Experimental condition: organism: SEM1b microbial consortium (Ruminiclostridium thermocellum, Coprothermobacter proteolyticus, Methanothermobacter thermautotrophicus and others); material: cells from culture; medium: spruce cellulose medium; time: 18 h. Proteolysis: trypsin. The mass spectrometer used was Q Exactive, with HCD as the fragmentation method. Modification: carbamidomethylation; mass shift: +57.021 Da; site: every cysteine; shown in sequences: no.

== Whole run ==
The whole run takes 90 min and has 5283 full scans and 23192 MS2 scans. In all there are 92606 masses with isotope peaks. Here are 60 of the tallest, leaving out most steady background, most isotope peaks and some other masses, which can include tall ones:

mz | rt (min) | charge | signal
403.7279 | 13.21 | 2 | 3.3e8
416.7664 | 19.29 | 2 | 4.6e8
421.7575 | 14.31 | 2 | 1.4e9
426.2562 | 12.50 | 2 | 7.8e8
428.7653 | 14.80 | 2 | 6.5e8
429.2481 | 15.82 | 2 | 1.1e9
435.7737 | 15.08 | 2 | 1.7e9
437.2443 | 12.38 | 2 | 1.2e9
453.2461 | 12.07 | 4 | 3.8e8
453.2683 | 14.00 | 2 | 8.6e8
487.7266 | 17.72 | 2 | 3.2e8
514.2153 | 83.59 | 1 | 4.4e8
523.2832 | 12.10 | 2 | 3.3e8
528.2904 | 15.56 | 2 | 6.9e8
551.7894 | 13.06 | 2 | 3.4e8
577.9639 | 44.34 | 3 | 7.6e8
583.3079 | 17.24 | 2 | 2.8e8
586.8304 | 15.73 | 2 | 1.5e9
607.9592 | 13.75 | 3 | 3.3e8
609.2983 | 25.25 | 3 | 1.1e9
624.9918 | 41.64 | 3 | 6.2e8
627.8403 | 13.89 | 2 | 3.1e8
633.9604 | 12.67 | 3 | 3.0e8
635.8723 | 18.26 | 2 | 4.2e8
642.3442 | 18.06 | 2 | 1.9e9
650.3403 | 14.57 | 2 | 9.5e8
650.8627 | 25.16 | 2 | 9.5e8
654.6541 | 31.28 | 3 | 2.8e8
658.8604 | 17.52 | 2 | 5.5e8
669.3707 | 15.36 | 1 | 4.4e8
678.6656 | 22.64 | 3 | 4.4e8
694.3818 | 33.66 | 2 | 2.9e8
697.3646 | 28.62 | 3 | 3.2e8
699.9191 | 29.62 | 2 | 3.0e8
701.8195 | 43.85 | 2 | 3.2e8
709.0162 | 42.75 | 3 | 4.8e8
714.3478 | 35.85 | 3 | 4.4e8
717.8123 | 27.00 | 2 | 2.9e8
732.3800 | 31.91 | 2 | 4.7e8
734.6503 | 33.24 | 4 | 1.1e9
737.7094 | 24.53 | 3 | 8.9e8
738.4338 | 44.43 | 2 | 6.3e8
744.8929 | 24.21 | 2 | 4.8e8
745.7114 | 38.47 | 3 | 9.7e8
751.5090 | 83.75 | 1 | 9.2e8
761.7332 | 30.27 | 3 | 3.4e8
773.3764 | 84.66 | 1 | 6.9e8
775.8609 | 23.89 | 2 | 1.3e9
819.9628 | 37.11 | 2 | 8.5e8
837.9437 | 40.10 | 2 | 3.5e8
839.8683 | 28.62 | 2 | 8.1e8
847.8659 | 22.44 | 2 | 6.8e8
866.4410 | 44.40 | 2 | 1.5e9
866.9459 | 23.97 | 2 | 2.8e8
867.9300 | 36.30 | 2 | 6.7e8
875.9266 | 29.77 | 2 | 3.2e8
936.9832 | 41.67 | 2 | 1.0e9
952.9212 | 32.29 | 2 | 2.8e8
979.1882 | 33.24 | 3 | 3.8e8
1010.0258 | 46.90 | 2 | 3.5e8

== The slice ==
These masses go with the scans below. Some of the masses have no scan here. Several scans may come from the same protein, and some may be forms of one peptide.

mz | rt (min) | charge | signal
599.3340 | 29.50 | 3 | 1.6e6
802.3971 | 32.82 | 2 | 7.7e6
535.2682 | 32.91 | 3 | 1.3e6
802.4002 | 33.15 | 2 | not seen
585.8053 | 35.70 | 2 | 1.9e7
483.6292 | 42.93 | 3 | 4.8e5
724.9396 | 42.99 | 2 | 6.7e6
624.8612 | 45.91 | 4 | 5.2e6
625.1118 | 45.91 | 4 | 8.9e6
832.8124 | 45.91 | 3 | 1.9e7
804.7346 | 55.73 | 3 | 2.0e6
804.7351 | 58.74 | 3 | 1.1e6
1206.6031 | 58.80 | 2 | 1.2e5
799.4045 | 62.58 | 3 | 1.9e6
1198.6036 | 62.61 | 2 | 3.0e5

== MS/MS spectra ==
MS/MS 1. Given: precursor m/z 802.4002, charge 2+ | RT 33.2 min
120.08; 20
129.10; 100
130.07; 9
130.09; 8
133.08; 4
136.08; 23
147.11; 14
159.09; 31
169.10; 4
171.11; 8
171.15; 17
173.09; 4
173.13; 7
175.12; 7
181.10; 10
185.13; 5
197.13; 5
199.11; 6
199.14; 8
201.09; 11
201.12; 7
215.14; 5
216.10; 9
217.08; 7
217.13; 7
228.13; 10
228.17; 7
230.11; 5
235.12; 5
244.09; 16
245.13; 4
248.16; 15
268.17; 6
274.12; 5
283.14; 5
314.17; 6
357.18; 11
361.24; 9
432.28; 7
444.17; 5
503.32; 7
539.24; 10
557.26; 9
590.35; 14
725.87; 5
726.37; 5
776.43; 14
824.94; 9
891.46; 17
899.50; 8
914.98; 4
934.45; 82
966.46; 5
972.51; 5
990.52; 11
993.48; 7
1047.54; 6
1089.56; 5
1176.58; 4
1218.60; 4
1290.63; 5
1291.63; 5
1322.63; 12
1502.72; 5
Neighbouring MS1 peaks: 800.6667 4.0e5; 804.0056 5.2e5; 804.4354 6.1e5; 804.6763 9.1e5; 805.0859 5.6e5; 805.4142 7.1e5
Suggested sequence: EAINEIPGLQCFGR
Conf.: very strong
From: Arginine decarboxylase (COPRO5265_0657, B5Y8A8, Coprothermobacter proteolyticus)
Labelled peaks: 120.08 [imm. F]; 173.09 [a2]; 175.12 [y1]; 201.09 [b2]; 268.17 [int(IPG)]; 314.17 [b3]; 357.18 [int(INE)]; 539.24 [y4]; 557.26 [b5]; 934.45 [y8]; 1047.54 [y9]; 1176.58 [y10]; 1290.63 [y11]; 1291.63 [y11 iso1]

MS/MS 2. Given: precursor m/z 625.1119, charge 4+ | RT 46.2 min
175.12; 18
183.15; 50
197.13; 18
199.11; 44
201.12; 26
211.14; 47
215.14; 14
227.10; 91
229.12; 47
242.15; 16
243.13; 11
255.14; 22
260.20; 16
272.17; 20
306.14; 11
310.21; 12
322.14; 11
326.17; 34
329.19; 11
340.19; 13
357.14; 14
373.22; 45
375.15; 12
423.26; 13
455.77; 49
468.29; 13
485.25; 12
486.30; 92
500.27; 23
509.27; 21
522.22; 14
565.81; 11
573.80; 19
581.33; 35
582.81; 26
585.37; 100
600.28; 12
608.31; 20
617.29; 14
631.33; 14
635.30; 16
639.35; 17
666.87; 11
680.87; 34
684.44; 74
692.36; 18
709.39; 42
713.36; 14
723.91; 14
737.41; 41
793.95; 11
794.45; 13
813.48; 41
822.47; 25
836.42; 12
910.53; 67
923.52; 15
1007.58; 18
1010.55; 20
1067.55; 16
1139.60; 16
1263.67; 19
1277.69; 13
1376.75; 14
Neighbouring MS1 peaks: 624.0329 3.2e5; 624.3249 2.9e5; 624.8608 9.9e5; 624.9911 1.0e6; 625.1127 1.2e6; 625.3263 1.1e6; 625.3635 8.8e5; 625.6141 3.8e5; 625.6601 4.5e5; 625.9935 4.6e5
Suggested sequence: LPPLETAAVHTFPVLPEVVLTPR isolated at M+1
Conf.: very strong
From: Arginine decarboxylase (COPRO5265_0657, B5Y8A8, Coprothermobacter proteolyticus)
Labelled peaks: 175.12 [y1]; 183.15 [a2]; 197.13 [int(PV)]; 199.11 [int(TP)]; 201.12 [int(EV-CO)]; 211.14 [b2]; 215.14 [int(LT)]; 227.10 [int(PE)]; 229.12 [int(EV)]; 242.15 [int(AAV)]; 243.13 [int(LE)]; 255.14 [y2-NH3]; 272.17 [y2]; 310.21 [int(PVL)]; 326.17 [int(PEV)]; 340.19 [int(PLE)]; 373.22 [y3]; 455.77 [y8++]; 468.29 [y4-H2O]; 485.25 [int(VHTF)]; 486.30 [y4]; 565.81 [b11++]; 585.37 [y5]; 639.35 [b12++]; 684.44 [y6]; 737.41 [b14++]; 793.95 [b15++]; 794.45 [y14-NH3++]; 813.48 [y7]; 910.53 [y8]; 1277.69 [b12]

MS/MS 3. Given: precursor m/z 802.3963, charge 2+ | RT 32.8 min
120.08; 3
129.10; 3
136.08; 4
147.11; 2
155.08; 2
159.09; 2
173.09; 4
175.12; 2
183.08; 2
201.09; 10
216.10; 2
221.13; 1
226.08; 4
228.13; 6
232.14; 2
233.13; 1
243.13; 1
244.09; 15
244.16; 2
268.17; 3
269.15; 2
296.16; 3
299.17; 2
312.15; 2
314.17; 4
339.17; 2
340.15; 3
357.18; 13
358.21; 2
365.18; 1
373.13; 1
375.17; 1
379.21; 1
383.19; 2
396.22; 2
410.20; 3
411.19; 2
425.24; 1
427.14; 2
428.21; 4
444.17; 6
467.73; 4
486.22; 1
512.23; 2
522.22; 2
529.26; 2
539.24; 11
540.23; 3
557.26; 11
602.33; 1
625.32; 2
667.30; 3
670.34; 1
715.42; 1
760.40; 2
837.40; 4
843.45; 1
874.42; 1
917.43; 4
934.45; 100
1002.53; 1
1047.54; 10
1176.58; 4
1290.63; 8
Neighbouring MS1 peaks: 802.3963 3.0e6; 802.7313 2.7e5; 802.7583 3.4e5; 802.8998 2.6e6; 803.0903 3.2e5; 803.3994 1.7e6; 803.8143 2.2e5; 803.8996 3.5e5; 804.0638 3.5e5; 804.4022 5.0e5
Same precursor as scan 1 and at about the same time. The peaks in common include scan 1's b3, b5, y1, y4, y8, y9, y10 and y11.
Suggested sequence: EAINEIPGLQCFGR
Conf.: very strong
From: Arginine decarboxylase (COPRO5265_0657, B5Y8A8, Coprothermobacter proteolyticus)
Labelled peaks: 120.08 [imm. F]; 155.08 [int(PG)]; 173.09 [a2]; 175.12 [y1]; 183.08 [b2-H2O]; 201.09 [b2]; 216.10 [int(NE-CO)]; 226.08 [int(NE-H2O)]; 228.13 [int(IN)]; 232.14 [y2]; 243.13 [int(EI)]; 244.09 [int(NE)]; 268.17 [int(IPG)]; 296.16 [b3-H2O]; 299.17 [int(AIN)]; 314.17 [b3]; 339.17 [int(INE-H2O)]; 357.18 [int(INE)]; 379.21 [y3]; 396.22 [int(PGLQ)]; 410.20 [b4-H2O]; 411.19 [b4-NH3]; 428.21 [b4]; 467.73 [y8++]; 522.22 [y4-NH3]; 529.26 [a5]; 539.24 [y4]; 540.23 [b5-NH3]; 557.26 [b5]; 667.30 [y5]; 670.34 [b6]; 837.40 [y7]; 917.43 [y8-NH3]; 934.45 [y8]; 1047.54 [y9]; 1176.58 [y10]; 1290.63 [y11]

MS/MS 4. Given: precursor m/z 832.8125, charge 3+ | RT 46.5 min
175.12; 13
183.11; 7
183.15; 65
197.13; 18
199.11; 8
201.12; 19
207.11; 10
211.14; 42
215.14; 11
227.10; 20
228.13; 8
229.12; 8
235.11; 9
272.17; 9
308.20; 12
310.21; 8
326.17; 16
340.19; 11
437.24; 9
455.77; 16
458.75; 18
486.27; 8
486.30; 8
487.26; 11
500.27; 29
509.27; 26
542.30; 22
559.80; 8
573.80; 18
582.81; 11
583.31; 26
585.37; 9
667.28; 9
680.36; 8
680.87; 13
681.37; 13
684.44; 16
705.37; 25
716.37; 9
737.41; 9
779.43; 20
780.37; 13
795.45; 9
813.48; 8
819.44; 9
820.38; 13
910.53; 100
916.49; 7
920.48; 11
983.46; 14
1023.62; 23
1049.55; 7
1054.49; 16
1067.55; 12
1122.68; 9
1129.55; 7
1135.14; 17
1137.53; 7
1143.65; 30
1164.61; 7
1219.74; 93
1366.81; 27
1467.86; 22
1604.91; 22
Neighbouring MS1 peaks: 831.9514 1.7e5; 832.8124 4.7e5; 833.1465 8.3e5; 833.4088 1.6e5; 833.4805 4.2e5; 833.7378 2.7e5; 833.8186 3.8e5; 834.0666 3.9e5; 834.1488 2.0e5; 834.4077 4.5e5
Suggested sequence: LPPLETAAVHTFPVLPEVVLTPR
Conf.: very strong
From: Arginine decarboxylase (COPRO5265_0657, B5Y8A8, Coprothermobacter proteolyticus)
Labelled peaks: 175.12 [y1]; 183.15 [a2]; 197.13 [int(PV)]; 199.11 [int(TP)]; 201.12 [int(EV-CO)]; 211.14 [b2]; 215.14 [int(LT)]; 227.10 [int(PE)]; 229.12 [int(EV)]; 272.17 [y2]; 308.20 [b3]; 310.21 [int(PVL)]; 326.17 [int(PEV)]; 340.19 [int(PLE)]; 437.24 [int(PPLE)]; 455.77 [y8++]; 486.30 [y4]; 583.31 [int(PLETAA)]; 585.37 [y5]; 684.44 [y6]; 737.41 [b14++]; 813.48 [y7]; 910.53 [y8]; 1023.62 [y9]; 1122.68 [y10]; 1143.65 [y21++]; 1219.74 [y11]; 1366.81 [y12]; 1467.86 [y13]; 1604.91 [y14]

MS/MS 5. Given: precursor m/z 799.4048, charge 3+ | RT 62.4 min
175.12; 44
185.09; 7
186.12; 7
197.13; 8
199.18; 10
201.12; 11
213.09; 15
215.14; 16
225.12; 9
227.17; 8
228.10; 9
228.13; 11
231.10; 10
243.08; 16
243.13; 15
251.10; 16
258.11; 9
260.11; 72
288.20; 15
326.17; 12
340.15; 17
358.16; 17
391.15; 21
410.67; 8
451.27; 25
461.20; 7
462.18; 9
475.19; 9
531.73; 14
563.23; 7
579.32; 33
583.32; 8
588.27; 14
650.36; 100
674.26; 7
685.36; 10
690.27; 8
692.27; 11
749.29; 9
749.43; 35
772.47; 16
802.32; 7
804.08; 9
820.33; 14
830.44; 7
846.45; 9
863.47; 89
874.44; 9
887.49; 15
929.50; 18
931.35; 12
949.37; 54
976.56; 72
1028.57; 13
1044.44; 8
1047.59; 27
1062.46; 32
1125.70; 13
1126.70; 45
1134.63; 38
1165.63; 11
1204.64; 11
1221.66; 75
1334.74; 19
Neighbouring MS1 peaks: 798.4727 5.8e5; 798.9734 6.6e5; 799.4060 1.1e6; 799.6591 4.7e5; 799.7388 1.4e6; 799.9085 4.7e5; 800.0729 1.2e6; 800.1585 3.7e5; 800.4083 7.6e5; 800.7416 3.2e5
Suggested sequence: MQMATEGAELLSSALNVAQYLR
Conf.: very strong
From: Arginine decarboxylase (COPRO5265_0657, B5Y8A8, Coprothermobacter proteolyticus)
Labelled peaks: 175.12 [y1]; 199.18 [int(LL-CO)]; 201.12 [int(LS)]; 215.14 [int(EL-CO)]; 225.12 [int(EL-H2O)]; 227.17 [int(LL)]; 228.13 [int(LN)]; 243.08 [b2-NH3]; 243.13 [int(EL)]; 258.11 [int(EGA)]; 260.11 [b2]; 288.20 [y2]; 391.15 [b3]; 451.27 [y3]; 462.18 [b4]; 563.23 [b5]; 579.32 [y4]; 650.36 [y5]; 674.26 [b6-H2O]; 692.27 [b6]; 749.29 [b7]; 749.43 [y6]; 802.32 [b8-H2O]; 820.33 [b8]; 846.45 [y7-NH3]; 863.47 [y7]; 949.37 [b9]; 976.56 [y8]; 1044.44 [b10-H2O]; 1047.59 [y9]; 1062.46 [b10]; 1134.63 [y10]; 1204.64 [y11-NH3]; 1221.66 [y11]; 1334.74 [y12]
Probable second peptide in the scan: ETLLEEAPEAYKDVDEVVHVVEELGLNR (4+), giving 231.10 [b2]; 830.44 [y7]; 929.50 [y8]; 1028.57 [y9]; 1165.63 [y10]

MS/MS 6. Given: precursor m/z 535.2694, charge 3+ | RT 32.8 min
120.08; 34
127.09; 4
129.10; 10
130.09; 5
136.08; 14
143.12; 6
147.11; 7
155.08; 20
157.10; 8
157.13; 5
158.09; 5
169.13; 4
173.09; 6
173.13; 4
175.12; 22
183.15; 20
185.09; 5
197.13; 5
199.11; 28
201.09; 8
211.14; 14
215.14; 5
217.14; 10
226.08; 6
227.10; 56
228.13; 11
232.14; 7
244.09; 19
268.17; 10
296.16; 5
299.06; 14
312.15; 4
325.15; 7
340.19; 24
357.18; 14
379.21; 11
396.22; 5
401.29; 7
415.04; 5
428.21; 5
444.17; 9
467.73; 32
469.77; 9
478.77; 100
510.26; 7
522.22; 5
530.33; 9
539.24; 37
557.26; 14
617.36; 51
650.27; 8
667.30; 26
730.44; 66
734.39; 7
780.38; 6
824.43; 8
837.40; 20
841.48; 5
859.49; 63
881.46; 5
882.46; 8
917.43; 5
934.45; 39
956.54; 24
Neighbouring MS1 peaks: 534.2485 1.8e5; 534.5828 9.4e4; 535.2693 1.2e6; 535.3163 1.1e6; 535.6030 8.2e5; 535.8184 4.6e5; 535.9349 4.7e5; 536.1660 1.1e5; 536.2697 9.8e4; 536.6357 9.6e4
Same neutral mass as scan 1, at another charge and at about the same time. The peaks in common include that scan's b2, b5, y1, y4 and y8.
Suggested sequence: EAINEIPGLQCFGR
Conf.: very strong
From: Arginine decarboxylase (COPRO5265_0657, B5Y8A8, Coprothermobacter proteolyticus)
Labelled peaks: 120.08 [imm. F]; 158.09 [y1-NH3]; 173.09 [a2]; 175.12 [y1]; 201.09 [b2]; 232.14 [y2]; 268.17 [int(IPG)]; 296.16 [b3-H2O]; 340.19 [int(EIP)]; 357.18 [int(INE)]; 379.21 [y3]; 396.22 [int(PGLQ)]; 428.21 [b4]; 467.73 [y8++]; 522.22 [y4-NH3]; 539.24 [y4]; 557.26 [b5]; 650.27 [y5-NH3]; 667.30 [y5]; 780.38 [y6]; 837.40 [y7]; 917.43 [y8-NH3]; 934.45 [y8]

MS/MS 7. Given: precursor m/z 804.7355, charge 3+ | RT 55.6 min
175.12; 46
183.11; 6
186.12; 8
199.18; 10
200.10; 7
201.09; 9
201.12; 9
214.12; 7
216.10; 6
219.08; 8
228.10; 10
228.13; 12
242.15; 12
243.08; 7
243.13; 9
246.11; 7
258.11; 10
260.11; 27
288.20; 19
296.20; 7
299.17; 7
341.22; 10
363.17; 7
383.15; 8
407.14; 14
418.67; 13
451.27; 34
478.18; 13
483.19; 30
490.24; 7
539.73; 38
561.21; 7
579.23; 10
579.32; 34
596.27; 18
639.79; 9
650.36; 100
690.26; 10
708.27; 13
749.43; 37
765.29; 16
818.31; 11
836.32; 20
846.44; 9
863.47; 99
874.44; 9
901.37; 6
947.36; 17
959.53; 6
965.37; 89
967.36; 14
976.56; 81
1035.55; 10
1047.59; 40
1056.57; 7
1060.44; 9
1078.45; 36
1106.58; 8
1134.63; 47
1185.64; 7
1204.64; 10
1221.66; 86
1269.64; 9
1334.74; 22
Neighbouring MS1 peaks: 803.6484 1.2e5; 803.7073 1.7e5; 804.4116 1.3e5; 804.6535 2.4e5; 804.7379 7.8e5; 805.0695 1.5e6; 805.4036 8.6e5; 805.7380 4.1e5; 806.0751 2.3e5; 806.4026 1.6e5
Against scan 5, this peptide measures about 15.99 Da heavier. The peaks in common include that scan's y5, y6, y7, y8, y9, y10, y11 and y12. Moved by the same mass: scan 5's b3 to 407.14, b4 to 478.18, b5 to 579.23, b6 to 708.27, b7 to 765.29.
Suggested sequence: MQM(+15.99)ATEGAELLSSALNVAQYLR
Conf.: strong
Other possibilities: M(+15.99)QMATEGAELLSSALNVAQYLR [very weak]
From: Arginine decarboxylase (COPRO5265_0657, B5Y8A8, Coprothermobacter proteolyticus)
Labelled peaks (first sequence): 175.12 [y1]; 183.11 [int(LS-H2O)]; 186.12 [int(NV-CO)]; 200.10 [int(AQ)]; 201.09 [int(AE)]; 201.12 [int(LS)]; 214.12 [int(NV)]; 219.08 [int(M(+15.99)A)]; 228.10 [int(SSA-H2O)]; 228.13 [int(LN)]; 243.08 [b2-NH3]; 243.13 [int(EL)]; 246.11 [int(SSA)]; 258.11 [int(EGA)]; 260.11 [b2]; 288.20 [y2]; 299.17 [int(ALN)]; 363.17 [int(AQY)]; 407.14 [b3]; 451.27 [y3]; 478.18 [b4]; 561.21 [b5-H2O]; 579.23 [b5]; 579.32 [y4]; 650.36 [y5]; 690.26 [b6-H2O]; 708.27 [b6]; 749.43 [y6]; 765.29 [b7]; 818.31 [b8-H2O]; 836.32 [b8]; 846.44 [y7-NH3]; 863.47 [y7]; 901.37 [b9-CH4SO]; 947.36 [b9-H2O]; 959.53 [y8-NH3]; 965.37 [b9]; 976.56 [y8]; 1047.59 [y9]; 1060.44 [b10-H2O]; 1078.45 [b10]; 1134.63 [y10]; 1204.64 [y11-NH3]; 1221.66 [y11]; 1334.74 [y12]

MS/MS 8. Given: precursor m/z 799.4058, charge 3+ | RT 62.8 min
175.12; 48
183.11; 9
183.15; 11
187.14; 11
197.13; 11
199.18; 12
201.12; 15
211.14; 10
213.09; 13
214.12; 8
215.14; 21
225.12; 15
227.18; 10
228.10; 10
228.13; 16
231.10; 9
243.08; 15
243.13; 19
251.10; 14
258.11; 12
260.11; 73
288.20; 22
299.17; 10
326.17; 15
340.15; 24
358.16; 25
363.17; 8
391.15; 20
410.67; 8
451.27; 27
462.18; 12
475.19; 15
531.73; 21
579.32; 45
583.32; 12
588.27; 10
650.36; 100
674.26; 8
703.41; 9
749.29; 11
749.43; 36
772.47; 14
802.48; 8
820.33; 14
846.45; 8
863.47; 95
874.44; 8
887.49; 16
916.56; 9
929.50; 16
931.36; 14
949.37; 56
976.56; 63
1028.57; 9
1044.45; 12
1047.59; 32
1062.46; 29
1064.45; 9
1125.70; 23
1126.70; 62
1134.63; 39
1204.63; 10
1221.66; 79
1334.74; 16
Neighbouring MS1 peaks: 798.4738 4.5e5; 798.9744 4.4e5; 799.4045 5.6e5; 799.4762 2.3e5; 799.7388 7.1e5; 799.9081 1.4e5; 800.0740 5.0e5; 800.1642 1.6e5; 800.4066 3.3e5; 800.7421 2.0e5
Same precursor as scan 5 and at about the same time. Recurring here: that scan's y5, y6, y7, y8, y9, y10, y11 and y12.
Suggested sequence: MQMATEGAELLSSALNVAQYLR
Conf.: very strong
From: Arginine decarboxylase (COPRO5265_0657, B5Y8A8, Coprothermobacter proteolyticus)
Labelled peaks: 175.12 [y1]; 183.11 [int(LS-H2O)]; 199.18 [int(LL-CO)]; 201.12 [int(LS)]; 213.09 [int(TE-H2O)]; 214.12 [int(NV)]; 215.14 [int(EL-CO)]; 225.12 [int(EL-H2O)]; 227.18 [int(LL)]; 228.13 [int(LN)]; 231.10 [int(TE)]; 243.08 [b2-NH3]; 243.13 [int(EL)]; 258.11 [int(EGA)]; 260.11 [b2]; 288.20 [y2]; 299.17 [int(ALN)]; 363.17 [int(AQY)]; 391.15 [b3]; 451.27 [y3]; 462.18 [b4]; 579.32 [y4]; 650.36 [y5]; 674.26 [b6-H2O]; 749.29 [b7]; 749.43 [y6]; 820.33 [b8]; 846.45 [y7-NH3]; 863.47 [y7]; 931.36 [b9-H2O]; 949.37 [b9]; 976.56 [y8]; 1044.45 [b10-H2O]; 1047.59 [y9]; 1062.46 [b10]; 1134.63 [y10]; 1204.63 [y11-NH3]; 1221.66 [y11]; 1334.74 [y12]

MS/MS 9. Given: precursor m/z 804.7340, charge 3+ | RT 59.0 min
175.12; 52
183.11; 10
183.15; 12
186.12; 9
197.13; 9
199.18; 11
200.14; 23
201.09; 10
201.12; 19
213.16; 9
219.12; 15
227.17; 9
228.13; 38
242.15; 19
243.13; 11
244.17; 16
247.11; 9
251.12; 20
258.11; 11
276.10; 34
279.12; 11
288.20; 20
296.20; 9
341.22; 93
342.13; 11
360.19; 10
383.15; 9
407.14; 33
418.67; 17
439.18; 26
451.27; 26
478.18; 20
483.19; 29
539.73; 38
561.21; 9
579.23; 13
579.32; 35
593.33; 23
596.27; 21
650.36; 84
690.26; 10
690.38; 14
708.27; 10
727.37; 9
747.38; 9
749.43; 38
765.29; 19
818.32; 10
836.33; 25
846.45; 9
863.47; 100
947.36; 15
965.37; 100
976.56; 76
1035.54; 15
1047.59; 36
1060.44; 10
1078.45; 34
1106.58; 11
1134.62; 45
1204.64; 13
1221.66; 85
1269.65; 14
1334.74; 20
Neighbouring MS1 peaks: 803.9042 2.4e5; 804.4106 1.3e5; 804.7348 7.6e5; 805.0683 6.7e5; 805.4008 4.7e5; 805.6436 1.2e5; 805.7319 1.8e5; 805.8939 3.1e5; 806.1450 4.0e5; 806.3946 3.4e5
The same precursor as scan 7, but 3 min later. A modification may sit on another residue here, which would move the fragments between the two sites. The peaks in common include that scan's y5, y6, y7, y8, y9, y10, y11 and y12.
Suggested sequence: M(+15.99)QMATEGAELLSSALNVAQYLR
Conf.: very strong
From: Arginine decarboxylase (COPRO5265_0657, B5Y8A8, Coprothermobacter proteolyticus)
Labelled peaks: 175.12 [y1]; 183.11 [int(LS-H2O)]; 199.18 [int(LL-CO)]; 200.14 [int(LN-CO)]; 201.09 [int(AE)]; 201.12 [int(LS)]; 227.17 [int(LL)]; 228.13 [int(LN)]; 243.13 [int(EL)]; 258.11 [int(EGA)]; 276.10 [b2]; 288.20 [y2]; 407.14 [b3]; 451.27 [y3]; 478.18 [b4]; 561.21 [b5-H2O]; 579.23 [b5]; 579.32 [y4]; 650.36 [y5]; 690.26 [b6-H2O]; 708.27 [b6]; 749.43 [y6]; 765.29 [b7]; 818.32 [b8-H2O]; 836.33 [b8]; 846.45 [y7-NH3]; 863.47 [y7]; 947.36 [b9-H2O]; 965.37 [b9]; 976.56 [y8]; 1047.59 [y9]; 1060.44 [b10-H2O]; 1078.45 [b10]; 1134.62 [y10]; 1204.64 [y11-NH3]; 1221.66 [y11]; 1334.74 [y12]

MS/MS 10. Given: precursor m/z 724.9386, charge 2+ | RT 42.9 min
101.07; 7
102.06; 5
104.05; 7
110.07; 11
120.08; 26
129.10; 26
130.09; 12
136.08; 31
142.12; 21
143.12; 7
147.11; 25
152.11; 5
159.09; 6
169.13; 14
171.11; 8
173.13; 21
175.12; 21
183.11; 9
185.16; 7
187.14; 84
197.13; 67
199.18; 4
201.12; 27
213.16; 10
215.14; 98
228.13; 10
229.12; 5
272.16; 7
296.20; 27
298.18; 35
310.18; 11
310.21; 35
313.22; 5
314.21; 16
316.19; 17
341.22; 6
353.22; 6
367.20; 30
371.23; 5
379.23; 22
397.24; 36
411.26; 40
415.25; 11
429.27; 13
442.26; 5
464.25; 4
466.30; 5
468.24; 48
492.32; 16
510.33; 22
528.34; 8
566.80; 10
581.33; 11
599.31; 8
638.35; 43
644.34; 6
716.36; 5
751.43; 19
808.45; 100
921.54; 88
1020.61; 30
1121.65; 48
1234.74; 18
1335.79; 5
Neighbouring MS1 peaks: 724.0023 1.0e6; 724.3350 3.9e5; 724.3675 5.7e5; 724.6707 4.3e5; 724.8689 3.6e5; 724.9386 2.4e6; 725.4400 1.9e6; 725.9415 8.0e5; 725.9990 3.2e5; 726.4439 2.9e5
Suggested sequence: ITITVLGLGLTGYK
Conf.: very strong
From: Arginine decarboxylase (COPRO5265_0657, B5Y8A8, Coprothermobacter proteolyticus)
Labelled peaks: 129.10 [y1-H2O]; 130.09 [y1-NH3]; 136.08 [imm. Y]; 143.12 [int(LG-CO)]; 147.11 [y1]; 171.11 [int(LG)]; 173.13 [int(TV-CO)]; 183.11 [int(TV-H2O)]; 185.16 [int(VL-CO)]; 187.14 [a2]; 197.13 [b2-H2O]; 201.12 [int(TV)]; 213.16 [int(VL)]; 215.14 [b2]; 228.13 [int(GLG)]; 272.16 [int(GLT)]; 296.20 [int(ITV-H2O)]; 298.18 [int(TIT-H2O)]; 310.18 [y2]; 310.21 [b3-H2O]; 314.21 [int(ITV)]; 316.19 [int(TIT)]; 341.22 [int(LGLG)]; 367.20 [y3]; 371.23 [int(TVLG)]; 411.26 [b4-H2O]; 415.25 [int(TITV)]; 429.27 [b4]; 468.24 [y4]; 510.33 [b5-H2O]; 528.34 [b5]; 581.33 [y5]; 638.35 [y6]; 751.43 [y7]; 808.45 [y8]; 921.54 [y9]; 1020.61 [y10]; 1121.65 [y11]; 1234.74 [y12]; 1335.79 [y13]

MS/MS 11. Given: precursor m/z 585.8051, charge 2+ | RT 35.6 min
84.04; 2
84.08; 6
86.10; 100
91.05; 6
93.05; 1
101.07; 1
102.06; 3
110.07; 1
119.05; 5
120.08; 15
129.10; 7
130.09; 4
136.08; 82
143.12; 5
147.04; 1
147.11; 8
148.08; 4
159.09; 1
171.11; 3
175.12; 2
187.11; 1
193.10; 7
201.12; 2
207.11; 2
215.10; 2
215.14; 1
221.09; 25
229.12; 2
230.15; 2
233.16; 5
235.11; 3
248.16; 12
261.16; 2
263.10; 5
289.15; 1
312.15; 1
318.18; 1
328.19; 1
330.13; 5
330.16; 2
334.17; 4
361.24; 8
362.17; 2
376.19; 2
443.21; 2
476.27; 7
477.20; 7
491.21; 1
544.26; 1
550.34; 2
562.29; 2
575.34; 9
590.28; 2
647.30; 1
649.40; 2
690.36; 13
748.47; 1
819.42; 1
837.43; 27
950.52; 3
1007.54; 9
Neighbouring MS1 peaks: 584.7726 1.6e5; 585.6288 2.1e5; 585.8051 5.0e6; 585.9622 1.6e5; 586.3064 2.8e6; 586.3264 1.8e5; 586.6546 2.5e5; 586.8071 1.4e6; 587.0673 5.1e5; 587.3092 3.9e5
Suggested sequence: YGIFDVDLTK
Conf.: very strong
From: Arginine decarboxylase (COPRO5265_0657, B5Y8A8, Coprothermobacter proteolyticus)
Labelled peaks: 84.08 [imm. K-NH3]; 86.10 [imm. L/I]; 120.08 [imm. F]; 129.10 [y1-H2O]; 130.09 [y1-NH3]; 136.08 [imm. Y]; 143.12 [int(GI-CO)]; 147.11 [y1]; 171.11 [int(GI)]; 187.11 [int(DV-CO)]; 193.10 [a2]; 201.12 [int(DL-CO)]; 215.10 [int(DV)]; 215.14 [int(LT)]; 221.09 [b2]; 229.12 [int(DL)]; 230.15 [y2-H2O]; 233.16 [int(IF-CO)]; 235.11 [int(FD-CO)]; 248.16 [y2]; 261.16 [int(IF)]; 263.10 [int(FD)]; 312.15 [int(DLT-H2O)]; 318.18 [int(GIF)]; 328.19 [int(VDL)]; 330.13 [int(DVD)]; 330.16 [int(DLT)]; 334.17 [b3]; 361.24 [y3]; 362.17 [int(FDV)]; 376.19 [int(IFD)]; 443.21 [int(DVDL)]; 476.27 [y4]; 477.20 [int(FDVD)]; 575.34 [y5]; 690.36 [y6]; 819.42 [y7-H2O]; 837.43 [y7]; 950.52 [y8]; 1007.54 [y9]

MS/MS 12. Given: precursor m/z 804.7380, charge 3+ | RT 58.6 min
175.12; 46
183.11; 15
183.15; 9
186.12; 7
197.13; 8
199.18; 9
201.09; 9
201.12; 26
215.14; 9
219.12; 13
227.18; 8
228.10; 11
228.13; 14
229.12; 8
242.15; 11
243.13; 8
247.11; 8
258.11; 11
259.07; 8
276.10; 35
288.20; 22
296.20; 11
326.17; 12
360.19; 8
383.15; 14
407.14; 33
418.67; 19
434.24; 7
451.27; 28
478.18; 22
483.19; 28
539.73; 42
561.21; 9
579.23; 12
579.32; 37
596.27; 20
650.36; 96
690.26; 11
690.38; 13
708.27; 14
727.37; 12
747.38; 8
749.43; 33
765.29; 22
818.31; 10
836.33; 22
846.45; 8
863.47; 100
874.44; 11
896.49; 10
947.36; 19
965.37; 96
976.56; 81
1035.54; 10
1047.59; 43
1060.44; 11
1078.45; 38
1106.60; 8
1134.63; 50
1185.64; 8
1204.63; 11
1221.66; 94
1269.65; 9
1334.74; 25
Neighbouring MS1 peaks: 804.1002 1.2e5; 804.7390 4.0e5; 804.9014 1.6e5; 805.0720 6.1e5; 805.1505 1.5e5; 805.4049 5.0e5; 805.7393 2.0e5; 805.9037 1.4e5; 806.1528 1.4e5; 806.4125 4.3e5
Same precursor as scan 7, but 3 min later. A modification may sit on another residue here, which would move the fragments between the two sites. Shared peaks include scan 7's y5, y6, y7, y8, y9, y10, y11 and y12.
Suggested sequence: M(+15.99)QMATEGAELLSSALNVAQYLR
Conf.: very strong
From: Arginine decarboxylase (COPRO5265_0657, B5Y8A8, Coprothermobacter proteolyticus)
Labelled peaks: 175.12 [y1]; 183.11 [int(LS-H2O)]; 199.18 [int(LL-CO)]; 201.09 [int(AE)]; 201.12 [int(LS)]; 215.14 [int(EL-CO)]; 227.18 [int(LL)]; 228.13 [int(LN)]; 243.13 [int(EL)]; 258.11 [int(EGA)]; 259.07 [b2-NH3]; 276.10 [b2]; 288.20 [y2]; 407.14 [b3]; 434.24 [y3-NH3]; 451.27 [y3]; 478.18 [b4]; 561.21 [b5-H2O]; 579.23 [b5]; 579.32 [y4]; 650.36 [y5]; 690.26 [b6-H2O]; 708.27 [b6]; 749.43 [y6]; 765.29 [b7]; 818.31 [b8-H2O]; 836.33 [b8]; 846.45 [y7-NH3]; 863.47 [y7]; 947.36 [b9-H2O]; 965.37 [b9]; 976.56 [y8]; 1047.59 [y9]; 1060.44 [b10-H2O]; 1078.45 [b10]; 1134.63 [y10]; 1204.63 [y11-NH3]; 1221.66 [y11]; 1334.74 [y12]

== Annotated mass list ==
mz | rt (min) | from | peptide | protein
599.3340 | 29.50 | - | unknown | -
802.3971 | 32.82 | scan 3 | EAINEIPGLQCFGR | Arginine decarboxylase (B5Y8A8)
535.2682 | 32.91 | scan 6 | EAINEIPGLQCFGR | Arginine decarboxylase (B5Y8A8)
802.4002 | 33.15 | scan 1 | EAINEIPGLQCFGR | Arginine decarboxylase (B5Y8A8)
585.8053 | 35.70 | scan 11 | YGIFDVDLTK | Arginine decarboxylase (B5Y8A8)
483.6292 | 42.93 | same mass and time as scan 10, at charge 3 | ITITVLGLGLTGYK | Arginine decarboxylase (B5Y8A8)
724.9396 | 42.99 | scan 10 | ITITVLGLGLTGYK | Arginine decarboxylase (B5Y8A8)
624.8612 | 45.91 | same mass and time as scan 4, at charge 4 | LPPLETAAVHTFPVLPEVVLTPR | Arginine decarboxylase (B5Y8A8)
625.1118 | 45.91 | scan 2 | LPPLETAAVHTFPVLPEVVLTPR isolated at M+1 | Arginine decarboxylase (B5Y8A8)
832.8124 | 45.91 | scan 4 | LPPLETAAVHTFPVLPEVVLTPR | Arginine decarboxylase (B5Y8A8)
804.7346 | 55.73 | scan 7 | MQM(+15.99)ATEGAELLSSALNVAQYLR (site uncertain) | Arginine decarboxylase (B5Y8A8)
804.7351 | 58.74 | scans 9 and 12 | M(+15.99)QMATEGAELLSSALNVAQYLR | Arginine decarboxylase (B5Y8A8)
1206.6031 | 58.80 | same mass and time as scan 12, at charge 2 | M(+15.99)QMATEGAELLSSALNVAQYLR | Arginine decarboxylase (B5Y8A8)
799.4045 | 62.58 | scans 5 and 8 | MQMATEGAELLSSALNVAQYLR | Arginine decarboxylase (B5Y8A8)
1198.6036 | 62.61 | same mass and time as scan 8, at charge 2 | MQMATEGAELLSSALNVAQYLR | Arginine decarboxylase (B5Y8A8)

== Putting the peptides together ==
- Scans 1, 2, 3, 4, 5, 6, 7, 8, 9, 10, 11 and 12: 5 peptides of Arginine decarboxylase (COPRO5265_0657, B5Y8A8, Coprothermobacter proteolyticus). These scans cover residues 274-309, 315-338 and 390-412 of its 485 residues.